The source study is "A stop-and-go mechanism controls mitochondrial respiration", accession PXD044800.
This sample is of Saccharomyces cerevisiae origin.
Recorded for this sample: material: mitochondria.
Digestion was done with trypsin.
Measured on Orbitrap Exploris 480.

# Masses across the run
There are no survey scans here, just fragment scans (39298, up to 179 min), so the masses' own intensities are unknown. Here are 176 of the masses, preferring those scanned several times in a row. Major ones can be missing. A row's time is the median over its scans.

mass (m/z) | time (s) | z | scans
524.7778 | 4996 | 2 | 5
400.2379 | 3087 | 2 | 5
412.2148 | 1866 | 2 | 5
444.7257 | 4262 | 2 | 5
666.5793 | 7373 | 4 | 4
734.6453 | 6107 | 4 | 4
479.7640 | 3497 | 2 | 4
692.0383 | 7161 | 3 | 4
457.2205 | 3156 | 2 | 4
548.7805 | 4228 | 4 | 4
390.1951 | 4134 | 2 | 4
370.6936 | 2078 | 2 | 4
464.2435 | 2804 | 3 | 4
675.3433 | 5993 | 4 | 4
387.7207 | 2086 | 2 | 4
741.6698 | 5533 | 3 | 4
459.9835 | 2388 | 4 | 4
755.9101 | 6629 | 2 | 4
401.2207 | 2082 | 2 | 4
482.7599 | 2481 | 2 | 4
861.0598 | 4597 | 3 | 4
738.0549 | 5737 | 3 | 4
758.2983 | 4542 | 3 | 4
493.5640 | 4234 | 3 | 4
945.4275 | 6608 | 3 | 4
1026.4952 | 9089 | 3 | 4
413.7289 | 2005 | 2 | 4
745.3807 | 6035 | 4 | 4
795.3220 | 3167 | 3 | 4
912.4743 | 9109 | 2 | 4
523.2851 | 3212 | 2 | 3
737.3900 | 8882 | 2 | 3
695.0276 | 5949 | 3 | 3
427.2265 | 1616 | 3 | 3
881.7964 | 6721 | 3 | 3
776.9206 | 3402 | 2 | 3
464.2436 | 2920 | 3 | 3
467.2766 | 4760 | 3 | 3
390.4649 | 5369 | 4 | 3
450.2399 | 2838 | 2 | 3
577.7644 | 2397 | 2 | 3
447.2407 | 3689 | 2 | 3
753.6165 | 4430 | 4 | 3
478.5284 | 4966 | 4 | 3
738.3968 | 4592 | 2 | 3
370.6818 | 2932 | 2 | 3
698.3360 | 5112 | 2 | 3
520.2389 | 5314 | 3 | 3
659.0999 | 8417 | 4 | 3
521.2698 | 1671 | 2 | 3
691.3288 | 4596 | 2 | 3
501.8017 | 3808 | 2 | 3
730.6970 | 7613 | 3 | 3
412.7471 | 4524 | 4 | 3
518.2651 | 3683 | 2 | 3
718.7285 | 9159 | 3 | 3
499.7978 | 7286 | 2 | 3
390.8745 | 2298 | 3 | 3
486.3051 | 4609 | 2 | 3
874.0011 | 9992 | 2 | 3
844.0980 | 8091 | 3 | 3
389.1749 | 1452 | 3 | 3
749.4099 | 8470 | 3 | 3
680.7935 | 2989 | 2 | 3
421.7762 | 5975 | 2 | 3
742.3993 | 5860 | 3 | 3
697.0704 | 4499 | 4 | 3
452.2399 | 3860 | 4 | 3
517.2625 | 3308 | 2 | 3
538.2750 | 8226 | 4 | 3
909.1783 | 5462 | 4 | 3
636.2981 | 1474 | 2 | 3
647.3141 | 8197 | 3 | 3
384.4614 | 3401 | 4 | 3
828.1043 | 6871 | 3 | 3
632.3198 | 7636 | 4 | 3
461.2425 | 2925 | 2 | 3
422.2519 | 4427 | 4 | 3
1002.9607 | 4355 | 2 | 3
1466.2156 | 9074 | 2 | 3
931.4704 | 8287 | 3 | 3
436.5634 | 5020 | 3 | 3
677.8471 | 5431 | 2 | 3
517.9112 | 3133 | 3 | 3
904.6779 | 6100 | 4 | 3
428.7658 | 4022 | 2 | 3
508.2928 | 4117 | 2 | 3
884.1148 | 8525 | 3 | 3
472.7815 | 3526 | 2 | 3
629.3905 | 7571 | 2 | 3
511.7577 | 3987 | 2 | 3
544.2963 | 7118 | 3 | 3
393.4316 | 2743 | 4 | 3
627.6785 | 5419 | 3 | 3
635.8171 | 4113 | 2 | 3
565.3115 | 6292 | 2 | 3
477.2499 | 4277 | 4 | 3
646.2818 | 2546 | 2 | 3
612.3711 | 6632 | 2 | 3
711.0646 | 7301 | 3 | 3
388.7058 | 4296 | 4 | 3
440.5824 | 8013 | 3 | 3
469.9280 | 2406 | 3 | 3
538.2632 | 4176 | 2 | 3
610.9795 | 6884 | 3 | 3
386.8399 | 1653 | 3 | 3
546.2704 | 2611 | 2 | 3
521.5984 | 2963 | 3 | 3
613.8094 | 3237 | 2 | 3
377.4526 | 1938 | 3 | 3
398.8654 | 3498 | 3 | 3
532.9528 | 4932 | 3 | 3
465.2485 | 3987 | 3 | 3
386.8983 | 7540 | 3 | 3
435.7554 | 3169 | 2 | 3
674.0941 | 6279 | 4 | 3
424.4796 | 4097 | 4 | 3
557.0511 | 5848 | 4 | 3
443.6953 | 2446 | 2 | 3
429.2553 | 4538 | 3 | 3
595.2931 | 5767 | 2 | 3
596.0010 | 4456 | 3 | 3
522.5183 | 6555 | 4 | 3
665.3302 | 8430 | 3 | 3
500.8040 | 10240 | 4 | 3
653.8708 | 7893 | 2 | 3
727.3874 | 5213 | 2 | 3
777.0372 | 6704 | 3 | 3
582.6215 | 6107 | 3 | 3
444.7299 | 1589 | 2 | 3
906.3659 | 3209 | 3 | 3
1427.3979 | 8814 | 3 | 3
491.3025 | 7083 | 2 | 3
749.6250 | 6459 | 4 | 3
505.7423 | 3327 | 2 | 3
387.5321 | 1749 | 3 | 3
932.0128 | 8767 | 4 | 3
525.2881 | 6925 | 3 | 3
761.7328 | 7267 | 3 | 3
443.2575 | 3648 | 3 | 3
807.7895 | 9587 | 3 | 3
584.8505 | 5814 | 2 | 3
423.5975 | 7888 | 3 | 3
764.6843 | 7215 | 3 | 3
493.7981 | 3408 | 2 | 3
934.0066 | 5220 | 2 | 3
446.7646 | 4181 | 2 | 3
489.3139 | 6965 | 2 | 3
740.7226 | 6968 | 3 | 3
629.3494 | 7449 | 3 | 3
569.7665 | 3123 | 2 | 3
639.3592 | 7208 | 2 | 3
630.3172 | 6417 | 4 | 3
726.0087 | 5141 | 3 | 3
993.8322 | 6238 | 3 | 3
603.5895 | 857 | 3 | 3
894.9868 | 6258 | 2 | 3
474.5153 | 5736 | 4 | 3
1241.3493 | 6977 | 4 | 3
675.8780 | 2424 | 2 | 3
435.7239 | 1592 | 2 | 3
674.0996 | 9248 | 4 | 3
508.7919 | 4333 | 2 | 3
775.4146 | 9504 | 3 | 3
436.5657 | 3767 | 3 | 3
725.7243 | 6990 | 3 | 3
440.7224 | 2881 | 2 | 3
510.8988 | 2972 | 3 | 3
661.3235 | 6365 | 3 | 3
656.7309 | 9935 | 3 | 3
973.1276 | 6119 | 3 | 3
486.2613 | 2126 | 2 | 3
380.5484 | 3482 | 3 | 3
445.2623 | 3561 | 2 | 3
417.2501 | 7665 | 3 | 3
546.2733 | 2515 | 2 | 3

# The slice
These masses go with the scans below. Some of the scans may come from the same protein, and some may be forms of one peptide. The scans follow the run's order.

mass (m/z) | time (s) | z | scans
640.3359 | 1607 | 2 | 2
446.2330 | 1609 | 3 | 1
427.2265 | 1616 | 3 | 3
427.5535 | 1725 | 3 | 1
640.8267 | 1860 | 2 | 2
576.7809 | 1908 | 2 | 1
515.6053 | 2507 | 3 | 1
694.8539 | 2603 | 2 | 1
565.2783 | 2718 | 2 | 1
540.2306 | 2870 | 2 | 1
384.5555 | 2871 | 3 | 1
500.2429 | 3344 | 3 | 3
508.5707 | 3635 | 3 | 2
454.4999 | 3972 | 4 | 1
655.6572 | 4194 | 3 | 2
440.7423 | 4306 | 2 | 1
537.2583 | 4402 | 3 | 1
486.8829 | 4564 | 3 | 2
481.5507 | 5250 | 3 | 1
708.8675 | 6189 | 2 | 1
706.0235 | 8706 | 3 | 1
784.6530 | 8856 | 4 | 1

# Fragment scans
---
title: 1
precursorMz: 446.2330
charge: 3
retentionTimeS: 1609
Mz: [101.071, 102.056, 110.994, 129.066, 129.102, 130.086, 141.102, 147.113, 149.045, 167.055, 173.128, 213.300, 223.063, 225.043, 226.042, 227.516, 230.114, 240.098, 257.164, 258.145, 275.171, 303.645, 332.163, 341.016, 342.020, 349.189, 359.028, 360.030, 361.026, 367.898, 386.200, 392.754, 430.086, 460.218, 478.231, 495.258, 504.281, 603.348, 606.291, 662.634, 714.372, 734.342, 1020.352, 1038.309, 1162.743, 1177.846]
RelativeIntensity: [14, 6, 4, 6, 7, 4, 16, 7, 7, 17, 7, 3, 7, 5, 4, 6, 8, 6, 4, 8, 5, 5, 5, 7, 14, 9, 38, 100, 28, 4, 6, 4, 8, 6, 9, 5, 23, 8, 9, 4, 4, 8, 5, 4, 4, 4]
Candidate peptides:
* K[Carbamidomethyl]YEQQVTQQK, probability 0.45
* [Carbamidomethyl]-KYEQQVTQQK, probability 0.25
* other, probability 0.30
Assignments for the first candidate:
m/z 101.071: imm(Q)
m/z 102.056: imm(E)
m/z 129.102: y1-H2O
m/z 130.086: y1-NH3
m/z 147.113: y1
m/z 257.164: y2-H2O
m/z 258.145: y2-NH3
m/z 275.171: y2
m/z 303.645: b4^2+
m/z 332.163: b2-NH3
m/z 349.189: b2
m/z 386.200: y3-NH3
m/z 460.218: b3-H2O
m/z 478.231: b3
m/z 504.281: y4
m/z 603.348: y5
m/z 606.291: b4
m/z 714.372: y6-NH3
m/z 734.342: b5

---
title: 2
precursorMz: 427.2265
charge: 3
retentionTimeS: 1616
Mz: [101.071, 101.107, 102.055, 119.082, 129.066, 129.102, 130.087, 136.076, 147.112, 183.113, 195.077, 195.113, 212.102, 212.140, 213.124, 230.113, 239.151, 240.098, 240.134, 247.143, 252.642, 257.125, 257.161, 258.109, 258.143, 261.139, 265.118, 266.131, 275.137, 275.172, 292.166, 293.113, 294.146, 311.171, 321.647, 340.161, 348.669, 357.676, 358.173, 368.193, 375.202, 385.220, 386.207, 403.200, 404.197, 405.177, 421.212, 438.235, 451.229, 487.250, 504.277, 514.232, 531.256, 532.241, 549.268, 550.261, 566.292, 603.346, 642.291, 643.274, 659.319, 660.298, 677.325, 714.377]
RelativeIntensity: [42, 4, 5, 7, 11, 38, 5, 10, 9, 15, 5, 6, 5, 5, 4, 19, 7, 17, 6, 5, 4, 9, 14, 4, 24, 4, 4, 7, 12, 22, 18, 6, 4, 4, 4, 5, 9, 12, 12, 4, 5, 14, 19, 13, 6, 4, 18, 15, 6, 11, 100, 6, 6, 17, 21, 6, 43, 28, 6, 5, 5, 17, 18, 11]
Candidate peptides:
* KYEQQVTQQK, probability 0.99
Assignments:
m/z 101.071: imm(Q)
m/z 101.107: a1
m/z 102.055: imm(E)
m/z 129.102: y1-H2O
m/z 130.087: y1-NH3
m/z 136.076: imm(Y)
m/z 147.112: y1
m/z 212.102: int(TQ-H2O)
m/z 230.113: int(TQ)
m/z 240.098: int(EQ-H2O)
m/z 252.642: y4^2+
m/z 257.125: int(QQ)
m/z 257.161: y2-H2O
m/z 258.109: int(EQ)
m/z 258.143: y2-NH3
m/z 265.118: int(YE-CO)
m/z 266.131: b4-H2O^2+
m/z 275.137: b4^2+
m/z 275.172: y2
m/z 292.166: b2
m/z 293.113: int(YE)
m/z 340.161: int(TQQ-H2O)
m/z 358.173: int(TQQ)
m/z 385.220: y3-H2O
m/z 386.207: y3-NH3
m/z 403.200: b3-H2O
m/z 421.212: b3
m/z 487.250: y4-NH3
m/z 504.277: y4
m/z 531.256: b4-H2O
m/z 532.241: b4-NH3
m/z 549.268: b4
m/z 603.346: y5
m/z 659.319: b5-H2O
m/z 660.298: b5-NH3
m/z 677.325: b5
m/z 714.377: y6-NH3

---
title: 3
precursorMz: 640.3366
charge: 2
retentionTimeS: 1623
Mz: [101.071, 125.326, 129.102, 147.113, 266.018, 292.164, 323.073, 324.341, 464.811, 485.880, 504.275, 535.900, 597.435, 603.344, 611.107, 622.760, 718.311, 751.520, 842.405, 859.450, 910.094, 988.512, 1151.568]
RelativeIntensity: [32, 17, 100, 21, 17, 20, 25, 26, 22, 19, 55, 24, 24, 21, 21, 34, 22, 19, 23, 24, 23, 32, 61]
Same neutral mass as scan 2, at another charge and at about the same time. Recurring here: that scan's b2, y1, y4 and y5.
Candidate peptides:
* KYEQQVTQQK, probability 0.99
Assignments:
m/z 101.071: imm(Q)
m/z 129.102: y1-H2O
m/z 147.113: y1
m/z 292.164: b2
m/z 504.275: y4
m/z 603.344: y5
m/z 859.450: y7
m/z 988.512: y8
m/z 1151.568: y9

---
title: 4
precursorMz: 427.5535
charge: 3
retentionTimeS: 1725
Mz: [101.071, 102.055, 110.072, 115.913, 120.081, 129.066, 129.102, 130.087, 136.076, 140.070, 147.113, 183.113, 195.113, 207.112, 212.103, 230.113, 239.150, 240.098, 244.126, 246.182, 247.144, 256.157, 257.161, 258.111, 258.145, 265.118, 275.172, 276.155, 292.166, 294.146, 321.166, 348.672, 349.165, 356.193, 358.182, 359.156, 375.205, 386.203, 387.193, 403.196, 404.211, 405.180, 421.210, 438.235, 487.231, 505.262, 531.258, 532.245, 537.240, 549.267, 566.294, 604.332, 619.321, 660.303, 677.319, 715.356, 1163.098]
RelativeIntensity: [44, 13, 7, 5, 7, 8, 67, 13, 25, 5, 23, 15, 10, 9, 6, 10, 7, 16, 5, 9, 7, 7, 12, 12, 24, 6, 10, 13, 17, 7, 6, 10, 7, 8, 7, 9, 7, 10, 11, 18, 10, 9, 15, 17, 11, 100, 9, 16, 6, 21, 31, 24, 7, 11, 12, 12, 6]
Compared with scan 3, the neutral mass is about 0.98 Da heavier. Recurring here: that scan's b2 and y1. Shifted by that mass: scan 3's y4 to 505.262, y5 to 604.332.
Candidate peptides:
* KYEQQVTQ[Deamidated]QK, probability 0.80
* KYEQQVTQQ[Deamidated]K, probability 0.20
Assignments for the first candidate:
m/z 101.071: imm(Q)
m/z 102.055: imm(E)
m/z 129.102: y1-H2O
m/z 130.087: y1-NH3
m/z 136.076: imm(Y)
m/z 147.113: y1
m/z 230.113: int(EQ-CO)
m/z 240.098: int(EQ-H2O)
m/z 257.161: y2-H2O
m/z 258.111: int(EQ)
m/z 258.145: y2-NH3
m/z 275.172: y2
m/z 292.166: b2
m/z 356.193: int(QQV)
m/z 358.182: y6-NH3^2+
m/z 359.156: int(TQ[Deamidated]Q)
m/z 386.203: y3-H2O
m/z 387.193: y3-NH3
m/z 403.196: b3-H2O
m/z 404.211: y3
m/z 421.210: b3
m/z 505.262: y4
m/z 531.258: b4-H2O
m/z 532.245: b4-NH3
m/z 549.267: b4
m/z 604.332: y5
m/z 660.303: b5-NH3
m/z 677.319: b5
m/z 715.356: y6-NH3

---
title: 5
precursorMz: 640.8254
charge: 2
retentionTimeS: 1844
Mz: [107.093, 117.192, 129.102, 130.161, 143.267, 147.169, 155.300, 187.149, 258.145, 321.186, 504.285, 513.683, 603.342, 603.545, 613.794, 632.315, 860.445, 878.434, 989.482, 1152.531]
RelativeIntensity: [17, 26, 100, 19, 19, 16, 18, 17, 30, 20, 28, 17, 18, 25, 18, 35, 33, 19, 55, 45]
Against scan 3, the neutral mass is about 0.98 Da heavier. Shared peaks include scan 3's y4 and y5. Shifted by that mass: that scan's y7 to 860.445, y8 to 989.482, y9 to 1152.531.
Candidate peptides:
* KYEQ[Deamidated]QVTQQK, probability 0.60
* KYEQQ[Deamidated]VTQQK, probability 0.40
Assignments for the first candidate:
m/z 129.102: y1-H2O
m/z 258.145: y2-NH3
m/z 504.285: y4
m/z 603.342: y5
m/z 632.315: p-NH3^2+
m/z 860.445: y7
m/z 878.434: b7
m/z 989.482: y8
m/z 1152.531: y9

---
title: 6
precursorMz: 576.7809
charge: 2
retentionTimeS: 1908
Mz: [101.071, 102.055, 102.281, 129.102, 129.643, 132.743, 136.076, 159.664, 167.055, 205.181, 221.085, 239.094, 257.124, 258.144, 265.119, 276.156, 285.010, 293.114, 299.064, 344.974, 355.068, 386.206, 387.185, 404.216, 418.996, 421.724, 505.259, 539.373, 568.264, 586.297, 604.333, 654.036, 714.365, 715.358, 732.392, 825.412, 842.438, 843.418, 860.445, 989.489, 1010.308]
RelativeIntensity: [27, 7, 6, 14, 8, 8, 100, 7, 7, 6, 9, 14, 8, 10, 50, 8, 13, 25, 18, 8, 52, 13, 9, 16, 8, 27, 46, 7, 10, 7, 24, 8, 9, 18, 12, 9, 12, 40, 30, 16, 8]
Candidate peptides:
* YEQQVTQQ[Deamidated]K, probability 0.98
Assignments:
m/z 101.071: imm(Q)
m/z 102.055: imm(E)
m/z 129.102: y1-H2O
m/z 136.076: imm(Y)
m/z 257.124: int(QQ)
m/z 258.144: y2-H2O
m/z 265.119: a2
m/z 276.156: y2
m/z 293.114: b2
m/z 386.206: y3-H2O
m/z 387.185: y3-NH3
m/z 404.216: y3
m/z 421.724: y7-H2O^2+
m/z 505.259: y4
m/z 568.264: p-NH3^2+
m/z 604.333: y5
m/z 715.358: y6-NH3
m/z 732.392: y6
m/z 842.438: y7-H2O
m/z 843.418: y7-NH3
m/z 860.445: y7
m/z 989.489: y8

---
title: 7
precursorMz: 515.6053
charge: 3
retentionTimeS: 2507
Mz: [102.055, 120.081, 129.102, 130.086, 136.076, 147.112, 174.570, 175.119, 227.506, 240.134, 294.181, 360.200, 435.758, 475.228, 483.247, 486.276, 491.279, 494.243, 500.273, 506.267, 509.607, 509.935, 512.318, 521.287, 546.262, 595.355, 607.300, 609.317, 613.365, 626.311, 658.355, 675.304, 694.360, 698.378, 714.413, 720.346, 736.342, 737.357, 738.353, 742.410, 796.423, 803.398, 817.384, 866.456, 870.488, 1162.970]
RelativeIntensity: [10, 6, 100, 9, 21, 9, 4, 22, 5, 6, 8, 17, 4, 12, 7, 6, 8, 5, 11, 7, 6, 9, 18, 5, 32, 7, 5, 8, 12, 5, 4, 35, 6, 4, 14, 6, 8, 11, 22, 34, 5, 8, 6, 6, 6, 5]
Candidate peptides:
* RLLETEKEADANR, probability 0.99
Assignments:
m/z 102.055: imm(E)
m/z 175.119: y1
m/z 360.200: y3
m/z 435.758: b7^2+
m/z 475.228: y4
m/z 500.273: b8^2+
m/z 509.607: p-H2O^3+
m/z 509.935: p-NH3^3+
m/z 512.318: b4
m/z 546.262: y5
m/z 595.355: b5-H2O
m/z 613.365: b5
m/z 675.304: y6
m/z 714.413: a6
m/z 742.410: b6
m/z 803.398: y7

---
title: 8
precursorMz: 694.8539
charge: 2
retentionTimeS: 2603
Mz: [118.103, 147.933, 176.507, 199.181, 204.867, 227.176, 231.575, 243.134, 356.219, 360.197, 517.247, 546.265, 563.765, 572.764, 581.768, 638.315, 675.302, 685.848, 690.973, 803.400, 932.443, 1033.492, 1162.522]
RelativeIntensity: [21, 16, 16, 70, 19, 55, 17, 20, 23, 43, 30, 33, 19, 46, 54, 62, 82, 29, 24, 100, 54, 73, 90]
Relative to scan 7, this peptide measures about 156.10 Da lighter. The peaks in common include that scan's y3, y5, y6 and y7. Moved by the same mass: that scan's b4 to 356.219 (b3 here).
Candidate peptides:
* LLETEKEADANR, probability 0.99
Assignments:
m/z 199.181: a2
m/z 227.176: b2
m/z 243.134: int(LE)
m/z 356.219: b3
m/z 360.197: y3
m/z 517.247: y9^2+
m/z 546.265: y5
m/z 572.764: y10-H2O^2+
m/z 581.768: y10^2+
m/z 638.315: y11^2+
m/z 675.302: y6
m/z 685.848: p-H2O^2+
m/z 803.400: y7
m/z 932.443: y8
m/z 1033.492: y9
m/z 1162.522: y10

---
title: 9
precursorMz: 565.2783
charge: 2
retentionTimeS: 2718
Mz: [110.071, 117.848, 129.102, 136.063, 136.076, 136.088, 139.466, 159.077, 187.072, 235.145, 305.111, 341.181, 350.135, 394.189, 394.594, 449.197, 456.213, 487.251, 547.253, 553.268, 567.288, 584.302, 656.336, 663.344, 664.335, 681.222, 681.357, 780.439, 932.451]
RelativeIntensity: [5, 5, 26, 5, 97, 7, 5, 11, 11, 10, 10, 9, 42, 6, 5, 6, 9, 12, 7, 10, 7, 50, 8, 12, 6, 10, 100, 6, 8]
Candidate peptides:
* DAYVPPPENK, probability 0.99
Assignments:
m/z 129.102: y1-H2O
m/z 136.076: imm(Y)
m/z 159.077: a2
m/z 187.072: b2
m/z 341.181: y6^2+
m/z 350.135: b3
m/z 449.197: b4
m/z 487.251: y4
m/z 584.302: y5
m/z 663.344: y6-H2O
m/z 664.335: y6-NH3
m/z 681.357: y6

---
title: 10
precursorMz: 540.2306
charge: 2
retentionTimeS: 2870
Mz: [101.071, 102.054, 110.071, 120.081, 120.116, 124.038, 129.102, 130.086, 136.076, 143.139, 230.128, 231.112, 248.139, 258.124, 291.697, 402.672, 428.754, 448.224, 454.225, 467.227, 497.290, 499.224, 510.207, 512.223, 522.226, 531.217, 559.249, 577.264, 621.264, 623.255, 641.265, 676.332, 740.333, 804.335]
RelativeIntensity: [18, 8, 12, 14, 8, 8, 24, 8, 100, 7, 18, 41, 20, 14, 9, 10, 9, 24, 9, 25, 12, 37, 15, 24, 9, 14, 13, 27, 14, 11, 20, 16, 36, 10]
Candidate peptides:
* QFYEAM[Oxidation]M[Oxidation]K, probability 0.90
Assignments:
m/z 101.071: a1
m/z 102.054: imm(E)
m/z 120.081: imm(F)
m/z 129.102: y1-H2O
m/z 130.086: y1-NH3
m/z 136.076: imm(Y)
m/z 248.139: a2
m/z 258.124: b2-H2O
m/z 402.672: y6^2+
m/z 448.224: y4-CH4SO
m/z 512.223: y4
m/z 531.217: p-H2O^2+
m/z 577.264: y5-CH4SO
m/z 621.264: b5-H2O
m/z 623.255: y5-H2O
m/z 641.265: y5
m/z 740.333: y6-CH4SO
m/z 804.335: y6

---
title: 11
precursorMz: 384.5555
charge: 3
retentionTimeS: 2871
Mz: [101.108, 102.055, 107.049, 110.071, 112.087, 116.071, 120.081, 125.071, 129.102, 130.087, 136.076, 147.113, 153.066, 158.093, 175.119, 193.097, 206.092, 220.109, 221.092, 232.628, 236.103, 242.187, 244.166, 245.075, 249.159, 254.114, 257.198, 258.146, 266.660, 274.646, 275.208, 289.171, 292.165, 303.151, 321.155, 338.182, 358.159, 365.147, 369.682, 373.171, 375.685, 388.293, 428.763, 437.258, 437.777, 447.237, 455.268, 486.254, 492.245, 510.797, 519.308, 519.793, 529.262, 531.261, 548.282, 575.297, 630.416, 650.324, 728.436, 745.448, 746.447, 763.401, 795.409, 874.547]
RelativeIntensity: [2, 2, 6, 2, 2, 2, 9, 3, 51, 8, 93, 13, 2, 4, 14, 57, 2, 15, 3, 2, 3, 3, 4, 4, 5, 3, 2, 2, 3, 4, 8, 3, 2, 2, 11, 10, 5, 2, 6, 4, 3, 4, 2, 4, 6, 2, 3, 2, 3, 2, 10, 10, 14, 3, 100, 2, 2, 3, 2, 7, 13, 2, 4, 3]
Candidate peptides: not identified

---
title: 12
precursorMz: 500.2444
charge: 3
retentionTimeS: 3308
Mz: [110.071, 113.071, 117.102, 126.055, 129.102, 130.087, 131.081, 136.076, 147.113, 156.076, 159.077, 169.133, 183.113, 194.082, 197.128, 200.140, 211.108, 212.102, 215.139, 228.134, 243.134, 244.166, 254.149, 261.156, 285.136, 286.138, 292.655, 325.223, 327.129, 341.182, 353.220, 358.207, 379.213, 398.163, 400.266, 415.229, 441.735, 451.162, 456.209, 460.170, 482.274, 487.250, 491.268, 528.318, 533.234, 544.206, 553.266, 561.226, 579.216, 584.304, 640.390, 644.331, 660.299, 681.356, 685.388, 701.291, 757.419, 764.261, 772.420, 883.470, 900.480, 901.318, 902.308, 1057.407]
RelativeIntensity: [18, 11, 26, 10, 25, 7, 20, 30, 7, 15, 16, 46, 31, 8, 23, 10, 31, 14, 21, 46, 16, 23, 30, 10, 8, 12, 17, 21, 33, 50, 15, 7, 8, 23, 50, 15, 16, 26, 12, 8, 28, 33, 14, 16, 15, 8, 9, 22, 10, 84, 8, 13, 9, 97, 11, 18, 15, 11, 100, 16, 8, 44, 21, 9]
Relative to scan 9, the neutral mass is about 369.17 Da heavier. Shared peaks include scan 9's y4, y5, y6 and y6^2+.
Candidate peptides:
* GTPNDAYVPPPENK, probability 0.90
Assignments:
m/z 129.102: y1-H2O
m/z 130.087: y1-NH3
m/z 131.081: y2^2+
m/z 136.076: imm(Y)
m/z 147.113: y1
m/z 159.077: b2
m/z 228.134: a3
m/z 261.156: y2
m/z 292.655: y5^2+
m/z 327.129: int(PND)
m/z 341.182: y6^2+
m/z 487.250: y4
m/z 561.226: int(PNDAY)
m/z 584.304: y5
m/z 660.299: int(PNDAYV)
m/z 681.356: y6
m/z 701.291: b7-H2O

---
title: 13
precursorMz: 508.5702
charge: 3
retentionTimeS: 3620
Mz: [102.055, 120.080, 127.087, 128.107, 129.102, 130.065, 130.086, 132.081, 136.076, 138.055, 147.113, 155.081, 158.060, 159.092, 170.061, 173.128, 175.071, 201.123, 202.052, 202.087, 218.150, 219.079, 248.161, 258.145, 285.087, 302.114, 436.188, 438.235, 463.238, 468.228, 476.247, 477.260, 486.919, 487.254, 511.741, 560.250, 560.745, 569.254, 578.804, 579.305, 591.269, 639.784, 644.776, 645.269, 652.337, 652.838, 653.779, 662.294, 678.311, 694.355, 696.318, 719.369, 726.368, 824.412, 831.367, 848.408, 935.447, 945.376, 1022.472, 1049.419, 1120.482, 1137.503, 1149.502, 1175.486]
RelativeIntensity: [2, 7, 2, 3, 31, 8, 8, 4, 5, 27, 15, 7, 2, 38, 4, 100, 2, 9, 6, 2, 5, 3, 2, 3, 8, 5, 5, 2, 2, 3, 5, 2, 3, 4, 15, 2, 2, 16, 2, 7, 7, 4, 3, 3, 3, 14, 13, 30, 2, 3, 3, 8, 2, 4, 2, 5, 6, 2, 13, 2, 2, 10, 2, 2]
Candidate peptides:
* SLWDSSEKDNSQK, probability 0.99
Assignments:
m/z 102.055: imm(E)
m/z 129.102: y1-H2O
m/z 130.086: y1-NH3
m/z 147.113: y1
m/z 159.092: imm(W)
m/z 173.128: a2
m/z 175.071: int(SS)
m/z 201.123: b2
m/z 258.145: y2-NH3
m/z 302.114: int(WD)
m/z 468.228: y8^2+
m/z 476.247: y4
m/z 511.741: y9^2+
m/z 560.250: y10-H2O^2+
m/z 560.745: y10-NH3^2+
m/z 569.254: y10^2+
m/z 591.269: y5
m/z 653.779: y11-NH3^2+
m/z 662.294: y11^2+
m/z 719.369: y6
m/z 848.408: y7
m/z 935.447: y8
m/z 1022.472: y9
m/z 1120.482: y10-NH3
m/z 1137.503: y10

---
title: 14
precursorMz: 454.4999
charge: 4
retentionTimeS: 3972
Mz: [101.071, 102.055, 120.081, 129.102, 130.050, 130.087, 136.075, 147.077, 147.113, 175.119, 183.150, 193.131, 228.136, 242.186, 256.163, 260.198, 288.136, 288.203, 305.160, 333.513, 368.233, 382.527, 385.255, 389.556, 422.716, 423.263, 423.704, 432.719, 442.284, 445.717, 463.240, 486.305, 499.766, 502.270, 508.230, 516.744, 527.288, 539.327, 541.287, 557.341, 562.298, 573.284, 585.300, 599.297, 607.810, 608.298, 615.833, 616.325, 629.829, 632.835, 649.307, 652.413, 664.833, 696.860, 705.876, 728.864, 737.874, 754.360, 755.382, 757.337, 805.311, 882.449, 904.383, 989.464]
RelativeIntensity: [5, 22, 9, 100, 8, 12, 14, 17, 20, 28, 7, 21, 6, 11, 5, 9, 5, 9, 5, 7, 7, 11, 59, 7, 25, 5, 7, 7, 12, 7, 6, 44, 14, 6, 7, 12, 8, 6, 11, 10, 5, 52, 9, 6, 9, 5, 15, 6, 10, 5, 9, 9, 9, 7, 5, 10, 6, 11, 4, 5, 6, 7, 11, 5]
Candidate peptides:
* IKVQEDREM[Oxidation]IATPIR, probability 0.99
Assignments:
m/z 101.071: imm(Q)
m/z 102.055: imm(E)
m/z 175.119: y1
m/z 193.131: y3^2+
m/z 228.136: int(VQ)
m/z 242.186: b2
m/z 288.203: y2
m/z 333.513: b8^3+
m/z 368.233: y3-NH3
m/z 382.527: b9^3+
m/z 385.255: y3
m/z 486.305: y4
m/z 499.766: b8^2+
m/z 539.327: y5-H2O
m/z 557.341: y5
m/z 573.284: b9^2+
m/z 629.829: b10^2+
m/z 652.413: y6-H2O
m/z 664.833: y11-H2O^2+
m/z 728.864: y12-H2O^2+
m/z 737.874: y12^2+

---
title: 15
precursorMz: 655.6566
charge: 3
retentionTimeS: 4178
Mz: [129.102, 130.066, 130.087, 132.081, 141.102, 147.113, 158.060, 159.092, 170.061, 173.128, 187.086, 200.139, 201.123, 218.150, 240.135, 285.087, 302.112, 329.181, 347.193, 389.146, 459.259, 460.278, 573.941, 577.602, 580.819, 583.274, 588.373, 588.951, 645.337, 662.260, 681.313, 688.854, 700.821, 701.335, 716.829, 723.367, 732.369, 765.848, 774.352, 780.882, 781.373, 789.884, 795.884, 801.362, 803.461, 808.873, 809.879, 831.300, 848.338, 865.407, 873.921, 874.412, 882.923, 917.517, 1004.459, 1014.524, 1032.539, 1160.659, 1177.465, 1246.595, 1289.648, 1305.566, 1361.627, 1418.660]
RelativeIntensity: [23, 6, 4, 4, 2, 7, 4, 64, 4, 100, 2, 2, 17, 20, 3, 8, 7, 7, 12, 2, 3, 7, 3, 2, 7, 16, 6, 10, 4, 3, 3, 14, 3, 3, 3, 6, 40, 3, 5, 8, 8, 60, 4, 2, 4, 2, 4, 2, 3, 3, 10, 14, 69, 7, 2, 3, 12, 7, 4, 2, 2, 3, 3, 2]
Compared with scan 13, this peptide measures about 441.26 Da heavier. Shared peaks include scan 13's b2 and y1. Shifted by that mass, divided by the ion's charge: that scan's y4 to 917.517 (y8 here), y5 to 1032.539 (y9 here), y8^2+ to 688.854 (y12^2+ here), y9^2+ to 732.369 (y13^2+ here), y10^2+ to 789.884 (y14^2+ here).
Candidate peptides:
* SLWDSSEKDNSQKIEAK, probability 0.99
Assignments:
m/z 129.102: y1-H2O
m/z 130.087: y1-NH3
m/z 147.113: y1
m/z 159.092: imm(W)
m/z 173.128: a2
m/z 200.139: y2-H2O
m/z 201.123: b2
m/z 218.150: y2
m/z 302.112: int(WD)
m/z 329.181: y3-H2O
m/z 347.193: y3
m/z 389.146: int(WDS)
m/z 459.259: y8^2+
m/z 460.278: y4
m/z 580.819: y10^2+
m/z 588.373: y5
m/z 588.951: y15^3+
m/z 645.337: y11^2+
m/z 688.854: y12^2+
m/z 723.367: y13-H2O^2+
m/z 732.369: y13^2+
m/z 780.882: y14-H2O^2+
m/z 781.373: y14-NH3^2+
m/z 789.884: y14^2+
m/z 803.461: y7
m/z 809.879: b14^2+
m/z 865.407: b15-H2O^2+
m/z 873.921: y15-H2O^2+
m/z 874.412: b15^2+
m/z 882.923: y15^2+
m/z 917.517: y8
m/z 1014.524: y9-H2O
m/z 1032.539: y9

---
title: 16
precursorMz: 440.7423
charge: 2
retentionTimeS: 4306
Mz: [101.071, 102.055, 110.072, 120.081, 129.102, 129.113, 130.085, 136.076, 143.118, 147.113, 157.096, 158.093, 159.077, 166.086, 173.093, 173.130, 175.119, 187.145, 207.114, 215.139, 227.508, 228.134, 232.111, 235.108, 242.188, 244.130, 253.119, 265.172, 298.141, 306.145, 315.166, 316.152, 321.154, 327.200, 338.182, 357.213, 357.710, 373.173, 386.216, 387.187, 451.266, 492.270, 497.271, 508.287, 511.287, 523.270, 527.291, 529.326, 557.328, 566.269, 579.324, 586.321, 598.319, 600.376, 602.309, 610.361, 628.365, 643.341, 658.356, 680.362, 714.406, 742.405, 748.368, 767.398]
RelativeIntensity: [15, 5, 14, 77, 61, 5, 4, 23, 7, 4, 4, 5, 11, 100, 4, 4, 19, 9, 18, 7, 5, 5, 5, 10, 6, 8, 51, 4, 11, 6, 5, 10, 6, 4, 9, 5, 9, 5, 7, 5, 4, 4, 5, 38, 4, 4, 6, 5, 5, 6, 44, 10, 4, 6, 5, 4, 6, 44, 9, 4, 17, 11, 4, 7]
Candidate peptides: unidentified

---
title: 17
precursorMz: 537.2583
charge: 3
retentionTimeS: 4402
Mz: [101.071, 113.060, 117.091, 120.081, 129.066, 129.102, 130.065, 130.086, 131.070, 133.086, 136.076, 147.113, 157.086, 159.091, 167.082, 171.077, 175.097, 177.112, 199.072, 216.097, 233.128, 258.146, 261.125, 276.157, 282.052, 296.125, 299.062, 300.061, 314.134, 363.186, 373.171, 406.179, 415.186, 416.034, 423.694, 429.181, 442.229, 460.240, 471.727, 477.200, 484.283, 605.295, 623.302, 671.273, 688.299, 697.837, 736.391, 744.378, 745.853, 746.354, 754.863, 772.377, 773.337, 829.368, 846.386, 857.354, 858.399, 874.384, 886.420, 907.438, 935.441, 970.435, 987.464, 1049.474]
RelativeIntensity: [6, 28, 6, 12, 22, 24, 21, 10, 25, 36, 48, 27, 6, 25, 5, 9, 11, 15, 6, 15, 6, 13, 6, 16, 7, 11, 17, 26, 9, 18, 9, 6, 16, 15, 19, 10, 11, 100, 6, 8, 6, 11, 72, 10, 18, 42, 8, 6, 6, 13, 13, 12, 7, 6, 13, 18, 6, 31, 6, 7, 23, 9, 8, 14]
Candidate peptides:
* TNSDRNWIYPSEK, probability 0.99
Assignments:
m/z 129.102: y1-H2O
m/z 130.086: y1-NH3
m/z 136.076: imm(Y)
m/z 147.113: y1
m/z 159.091: imm(W)
m/z 199.072: b2-NH3
m/z 216.097: b2
m/z 233.128: int(YP-CO)
m/z 258.146: y2-H2O
m/z 261.125: int(YP)
m/z 276.157: y2
m/z 296.125: int(PSE-H2O)
m/z 314.134: int(PSE)
m/z 363.186: y3
m/z 429.181: b7-NH3^2+
m/z 442.229: y4-H2O
m/z 460.240: y4
m/z 477.200: int(YPSE)
m/z 605.295: y5-H2O
m/z 623.302: y5
m/z 671.273: b6-NH3
m/z 688.299: b6
m/z 697.837: y11^2+
m/z 736.391: y6
m/z 745.853: y12-H2O^2+
m/z 746.354: y12-NH3^2+
m/z 754.863: y12^2+
m/z 846.386: a7
m/z 857.354: b7-NH3
m/z 874.384: b7
m/z 970.435: b8-NH3
m/z 987.464: b8

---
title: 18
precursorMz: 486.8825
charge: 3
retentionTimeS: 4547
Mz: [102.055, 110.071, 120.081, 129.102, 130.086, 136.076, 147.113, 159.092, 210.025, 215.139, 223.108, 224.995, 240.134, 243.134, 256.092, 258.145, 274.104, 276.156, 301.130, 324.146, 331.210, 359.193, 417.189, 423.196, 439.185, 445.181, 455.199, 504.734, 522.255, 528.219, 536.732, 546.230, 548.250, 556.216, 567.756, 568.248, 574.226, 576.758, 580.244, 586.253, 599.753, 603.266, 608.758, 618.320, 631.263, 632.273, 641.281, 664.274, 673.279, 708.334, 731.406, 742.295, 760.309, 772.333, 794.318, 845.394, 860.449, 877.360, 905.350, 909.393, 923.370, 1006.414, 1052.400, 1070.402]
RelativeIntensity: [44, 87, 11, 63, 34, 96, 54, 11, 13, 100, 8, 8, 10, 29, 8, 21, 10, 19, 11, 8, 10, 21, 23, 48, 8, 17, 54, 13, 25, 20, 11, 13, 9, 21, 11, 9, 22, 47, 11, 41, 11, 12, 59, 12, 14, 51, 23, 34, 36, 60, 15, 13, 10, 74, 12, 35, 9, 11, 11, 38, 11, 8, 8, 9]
Candidate peptides:
* LEGSYHWYM[Oxidation]EK, probability 0.99
Assignments:
m/z 102.055: imm(E)
m/z 110.071: imm(H)
m/z 129.102: y1-H2O
m/z 130.086: y1-NH3
m/z 136.076: imm(Y)
m/z 147.113: y1
m/z 159.092: imm(W)
m/z 215.139: a2
m/z 243.134: b2
m/z 256.092: int(EGS-H2O)
m/z 258.145: y2-H2O
m/z 274.104: int(EGS)
m/z 276.156: y2
m/z 301.130: int(YH)
m/z 324.146: int(HW)
m/z 359.193: y3-CH4SO
m/z 445.181: int(GSYH)
m/z 455.199: y6^2+
m/z 504.734: y7-CH4SO^2+
m/z 522.255: y4-CH4SO
m/z 528.219: y7-NH3^2+
m/z 536.732: y7^2+
m/z 548.250: y8-CH4SO^2+
m/z 568.248: y4-H2O
m/z 576.758: y9-CH4SO^2+
m/z 580.244: y8^2+
m/z 586.253: y4
m/z 599.753: y9-H2O^2+
m/z 608.758: y9^2+
m/z 641.281: y10-CH4SO^2+
m/z 664.274: y10-H2O^2+
m/z 673.279: y10^2+
m/z 708.334: y5-CH4SO
m/z 772.333: y5
m/z 845.394: y6-CH4SO
m/z 909.393: y6

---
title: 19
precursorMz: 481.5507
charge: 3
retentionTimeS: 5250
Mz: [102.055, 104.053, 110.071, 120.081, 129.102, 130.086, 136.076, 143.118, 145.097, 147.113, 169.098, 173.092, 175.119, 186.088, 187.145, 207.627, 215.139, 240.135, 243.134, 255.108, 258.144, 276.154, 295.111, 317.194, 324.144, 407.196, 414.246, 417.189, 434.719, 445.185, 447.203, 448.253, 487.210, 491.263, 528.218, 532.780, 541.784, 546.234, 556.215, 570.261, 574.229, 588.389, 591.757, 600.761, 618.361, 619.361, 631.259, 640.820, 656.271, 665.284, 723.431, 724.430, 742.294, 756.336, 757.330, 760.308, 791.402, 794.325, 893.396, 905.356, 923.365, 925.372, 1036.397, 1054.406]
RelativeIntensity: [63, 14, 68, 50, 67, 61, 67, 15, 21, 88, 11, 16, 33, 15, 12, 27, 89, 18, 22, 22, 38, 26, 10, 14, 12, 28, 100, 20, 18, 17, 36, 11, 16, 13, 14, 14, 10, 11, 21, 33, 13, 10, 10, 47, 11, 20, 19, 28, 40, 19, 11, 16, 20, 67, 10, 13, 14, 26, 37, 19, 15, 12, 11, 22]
Relative to scan 18, the neutral mass is about 16.00 Da lighter. Shared peaks include scan 18's b2, y1 and y2. Moved by the same mass, divided by the ion's charge: scan 18's y4 to 570.261, y5 to 756.336, y6 to 893.396, y6^2+ to 447.203, y9^2+ to 600.761.
Candidate peptides:
* LEGSYHWYMEK, probability 0.99
Assignments:
m/z 102.055: imm(E)
m/z 104.053: imm(M)
m/z 110.071: imm(H)
m/z 129.102: y1-H2O
m/z 130.086: y1-NH3
m/z 136.076: imm(Y)
m/z 147.113: y1
m/z 215.139: a2
m/z 243.134: b2
m/z 258.144: y2-H2O
m/z 276.154: y2
m/z 295.111: int(YM)
m/z 324.144: int(HW)
m/z 407.196: y3
m/z 445.185: int(GSYH)
m/z 447.203: y6^2+
m/z 487.210: int(YHW)
m/z 570.261: y4
m/z 591.757: y9-H2O^2+
m/z 600.761: y9^2+
m/z 656.271: y10-H2O^2+
m/z 665.284: y10^2+
m/z 756.336: y5
m/z 893.396: y6

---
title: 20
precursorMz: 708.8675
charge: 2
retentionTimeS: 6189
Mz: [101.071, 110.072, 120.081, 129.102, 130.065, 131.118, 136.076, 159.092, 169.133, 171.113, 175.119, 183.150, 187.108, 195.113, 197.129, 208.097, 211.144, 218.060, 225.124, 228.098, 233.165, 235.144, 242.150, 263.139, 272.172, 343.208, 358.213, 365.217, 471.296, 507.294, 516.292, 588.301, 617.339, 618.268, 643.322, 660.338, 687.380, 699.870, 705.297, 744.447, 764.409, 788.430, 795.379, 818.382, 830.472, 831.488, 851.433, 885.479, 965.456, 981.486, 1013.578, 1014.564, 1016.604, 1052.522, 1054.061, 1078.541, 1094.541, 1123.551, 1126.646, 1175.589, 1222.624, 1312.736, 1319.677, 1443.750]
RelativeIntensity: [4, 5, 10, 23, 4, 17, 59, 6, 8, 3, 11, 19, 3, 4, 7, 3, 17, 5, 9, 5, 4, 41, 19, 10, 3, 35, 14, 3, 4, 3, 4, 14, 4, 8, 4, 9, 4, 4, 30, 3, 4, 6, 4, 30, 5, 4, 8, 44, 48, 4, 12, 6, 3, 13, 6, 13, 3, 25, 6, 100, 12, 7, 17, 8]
Candidate peptides:
* IQPLFISC[Carbamidomethyl]DPAR, probability 0.99
Assignments:
m/z 101.071: imm(Q)
m/z 120.081: imm(F)
m/z 175.119: y1
m/z 183.150: int(PL-CO)
m/z 211.144: int(PL)
m/z 225.124: b2-NH3
m/z 242.150: b2
m/z 343.208: y3
m/z 358.213: int(PLF)
m/z 471.296: int(PLFI)
m/z 588.301: y10^2+
m/z 618.268: y5
m/z 643.322: y11-H2O^2+
m/z 699.870: p-H2O^2+
m/z 705.297: y6
m/z 818.382: y7
m/z 965.456: y8
m/z 1078.541: y9
m/z 1175.589: y10
Likely interfering peptide: YVGC[Carbamidomethyl]TGSPAGSHTIMWLKPTVNEVAR/4 at m/z 708.61, with b2 263.139, y6 687.380, y7 788.430, y8 885.479, y9 1013.578, y11 1312.736

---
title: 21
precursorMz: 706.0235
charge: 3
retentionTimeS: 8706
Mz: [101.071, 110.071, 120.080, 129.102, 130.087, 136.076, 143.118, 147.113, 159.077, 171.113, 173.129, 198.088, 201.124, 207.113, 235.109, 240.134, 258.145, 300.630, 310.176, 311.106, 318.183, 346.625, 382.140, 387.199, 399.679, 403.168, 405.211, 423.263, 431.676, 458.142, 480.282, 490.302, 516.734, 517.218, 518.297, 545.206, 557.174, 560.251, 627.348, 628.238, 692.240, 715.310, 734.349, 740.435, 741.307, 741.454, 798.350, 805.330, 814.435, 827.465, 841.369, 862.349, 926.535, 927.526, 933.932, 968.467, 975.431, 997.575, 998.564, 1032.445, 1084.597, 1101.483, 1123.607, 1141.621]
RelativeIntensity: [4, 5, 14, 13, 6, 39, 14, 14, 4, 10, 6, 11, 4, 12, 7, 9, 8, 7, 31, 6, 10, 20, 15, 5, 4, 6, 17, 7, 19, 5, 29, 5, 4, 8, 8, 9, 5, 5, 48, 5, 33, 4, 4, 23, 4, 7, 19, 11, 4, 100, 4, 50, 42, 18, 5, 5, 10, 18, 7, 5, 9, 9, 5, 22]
Candidate peptides:
* YAM[Oxidation]YM[Oxidation]LGLGSAVSLFGIYK, probability 0.99
Assignments:
m/z 120.080: imm(F)
m/z 129.102: y1-H2O
m/z 130.087: y1-NH3
m/z 136.076: imm(Y)
m/z 143.118: int(LG-CO)
m/z 147.113: y1
m/z 159.077: int(SA)
m/z 171.113: int(LG)
m/z 173.129: int(SL-CO)
m/z 201.124: int(SL)
m/z 207.113: a2
m/z 235.109: b2
m/z 240.134: int(LGS-H2O)
m/z 258.145: int(LGS)
m/z 310.176: y2
m/z 311.106: int(M[Oxidation]Y)
m/z 318.183: int(LFG)
m/z 382.140: b3
m/z 405.211: int(SLFG)
m/z 423.263: y3
m/z 458.142: int(M[Oxidation]YM[Oxidation])
m/z 480.282: y4
m/z 545.206: b4
m/z 627.348: y5
m/z 692.240: b5
m/z 740.435: y6
m/z 798.350: b7-CH4SO
m/z 805.330: b6
m/z 827.465: y7
m/z 862.349: b7
m/z 926.535: y8
m/z 968.467: y18-NH3^2+
m/z 975.431: b8
m/z 997.575: y9
m/z 1032.445: b9
m/z 1084.597: y10
m/z 1101.483: b10-H2O
m/z 1123.607: y11-H2O
m/z 1141.621: y11

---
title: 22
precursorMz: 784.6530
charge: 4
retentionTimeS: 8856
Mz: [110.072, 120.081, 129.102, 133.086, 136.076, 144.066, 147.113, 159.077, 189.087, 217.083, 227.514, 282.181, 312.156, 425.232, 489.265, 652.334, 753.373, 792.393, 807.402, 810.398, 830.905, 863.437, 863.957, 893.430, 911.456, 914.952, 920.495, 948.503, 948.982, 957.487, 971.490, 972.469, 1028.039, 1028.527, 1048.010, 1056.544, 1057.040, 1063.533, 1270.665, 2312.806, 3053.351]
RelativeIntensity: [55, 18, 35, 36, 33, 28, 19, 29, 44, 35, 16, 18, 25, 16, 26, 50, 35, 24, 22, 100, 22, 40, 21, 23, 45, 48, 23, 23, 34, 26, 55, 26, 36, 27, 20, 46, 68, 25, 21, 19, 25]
Candidate peptides:
* DTPDVLKEYLSDFHPAIIGLTGTYDQVK, probability 0.90
Assignments:
m/z 110.072: imm(H)
m/z 120.081: imm(F)
m/z 129.102: y1-H2O
m/z 136.076: imm(Y)
m/z 147.113: y1
m/z 159.077: int(TG)
m/z 189.087: a2
m/z 217.083: b2
m/z 282.181: int(PAI)
m/z 312.156: int(PDV)
m/z 489.265: y4
m/z 652.334: y5
m/z 753.373: y6
m/z 792.393: y7-H2O
m/z 810.398: y7
m/z 830.905: b14^2+
m/z 893.430: y8-H2O
m/z 911.456: y8
m/z 914.952: b16^2+
m/z 971.490: b17^2+
m/z 1028.039: b18^2+
m/z 1048.010: b19-NH3^2+
m/z 1056.544: b19^2+
m/z 1057.040: b19^2+ isotope
m/z 1063.533: y10-H2O

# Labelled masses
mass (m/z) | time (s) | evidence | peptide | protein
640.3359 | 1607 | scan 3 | KYEQQVTQQK | COX14
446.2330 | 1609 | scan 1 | K[Carbamidomethyl]YEQQVTQQK (only a guess) | COX14, if the peptide is right
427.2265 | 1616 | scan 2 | KYEQQVTQQK | COX14
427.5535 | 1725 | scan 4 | KYEQQVTQ[Deamidated]QK (site uncertain) | COX14
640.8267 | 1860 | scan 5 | KYEQ[Deamidated]QVTQQK (site uncertain) | COX14
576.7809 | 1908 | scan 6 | YEQQVTQQ[Deamidated]K | COX14
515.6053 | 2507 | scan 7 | RLLETEKEADANR | SCO2
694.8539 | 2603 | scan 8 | LLETEKEADANR | SCO2
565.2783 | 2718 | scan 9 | DAYVPPPENK | SDH4
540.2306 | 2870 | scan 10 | QFYEAM[Oxidation]M[Oxidation]K | CYT2
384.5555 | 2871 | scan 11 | not assigned | -
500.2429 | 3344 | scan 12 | GTPNDAYVPPPENK | SDH4
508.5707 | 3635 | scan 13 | SLWDSSEKDNSQK | SDH4
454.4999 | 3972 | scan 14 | IKVQEDREM[Oxidation]IATPIR | YMR31
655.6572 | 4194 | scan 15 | SLWDSSEKDNSQKIEAK | SDH4
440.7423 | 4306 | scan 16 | not assigned | -
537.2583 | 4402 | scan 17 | TNSDRNWIYPSEK | CYT2
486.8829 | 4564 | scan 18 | LEGSYHWYM[Oxidation]EK | SDH4
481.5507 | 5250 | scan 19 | LEGSYHWYMEK | SDH4
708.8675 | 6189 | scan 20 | IQPLFISC[Carbamidomethyl]DPAR | SCO2
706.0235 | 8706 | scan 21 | YAM[Oxidation]YM[Oxidation]LGLGSAVSLFGIYK | SDH4
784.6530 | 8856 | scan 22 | DTPDVLKEYLSDFHPAIIGLTGTYDQVK | SCO2

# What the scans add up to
- Scans 2, 3, 4, 5 and 6: 2 peptides of Cytochrome c oxidase assembly protein COX14 (COX14, P39103). These scans cover residues 43-52 of its 70 residues. Scan 1 may belong here too.
- Scans 7, 8, 20 and 22: 4 peptides of Protein SCO2, mitochondrial (SCO2, P38072). These scans cover residues 102-114 and 180-219 of its 301 residues.
- Scans 9, 12, 13, 15, 18, 19 and 21: 6 peptides of Succinate dehydrogenase [ubiquinone] cytochrome b small subunit, mitochondrial (SDH4, P37298). These scans cover residues 49-73, 132-150 and 164-180 of its 181 residues.
- Scans 10 and 17: 2 peptides of Holocytochrome-c1 synthase (CYT2, Q00873). These scans cover residues 72-92 of its 224 residues.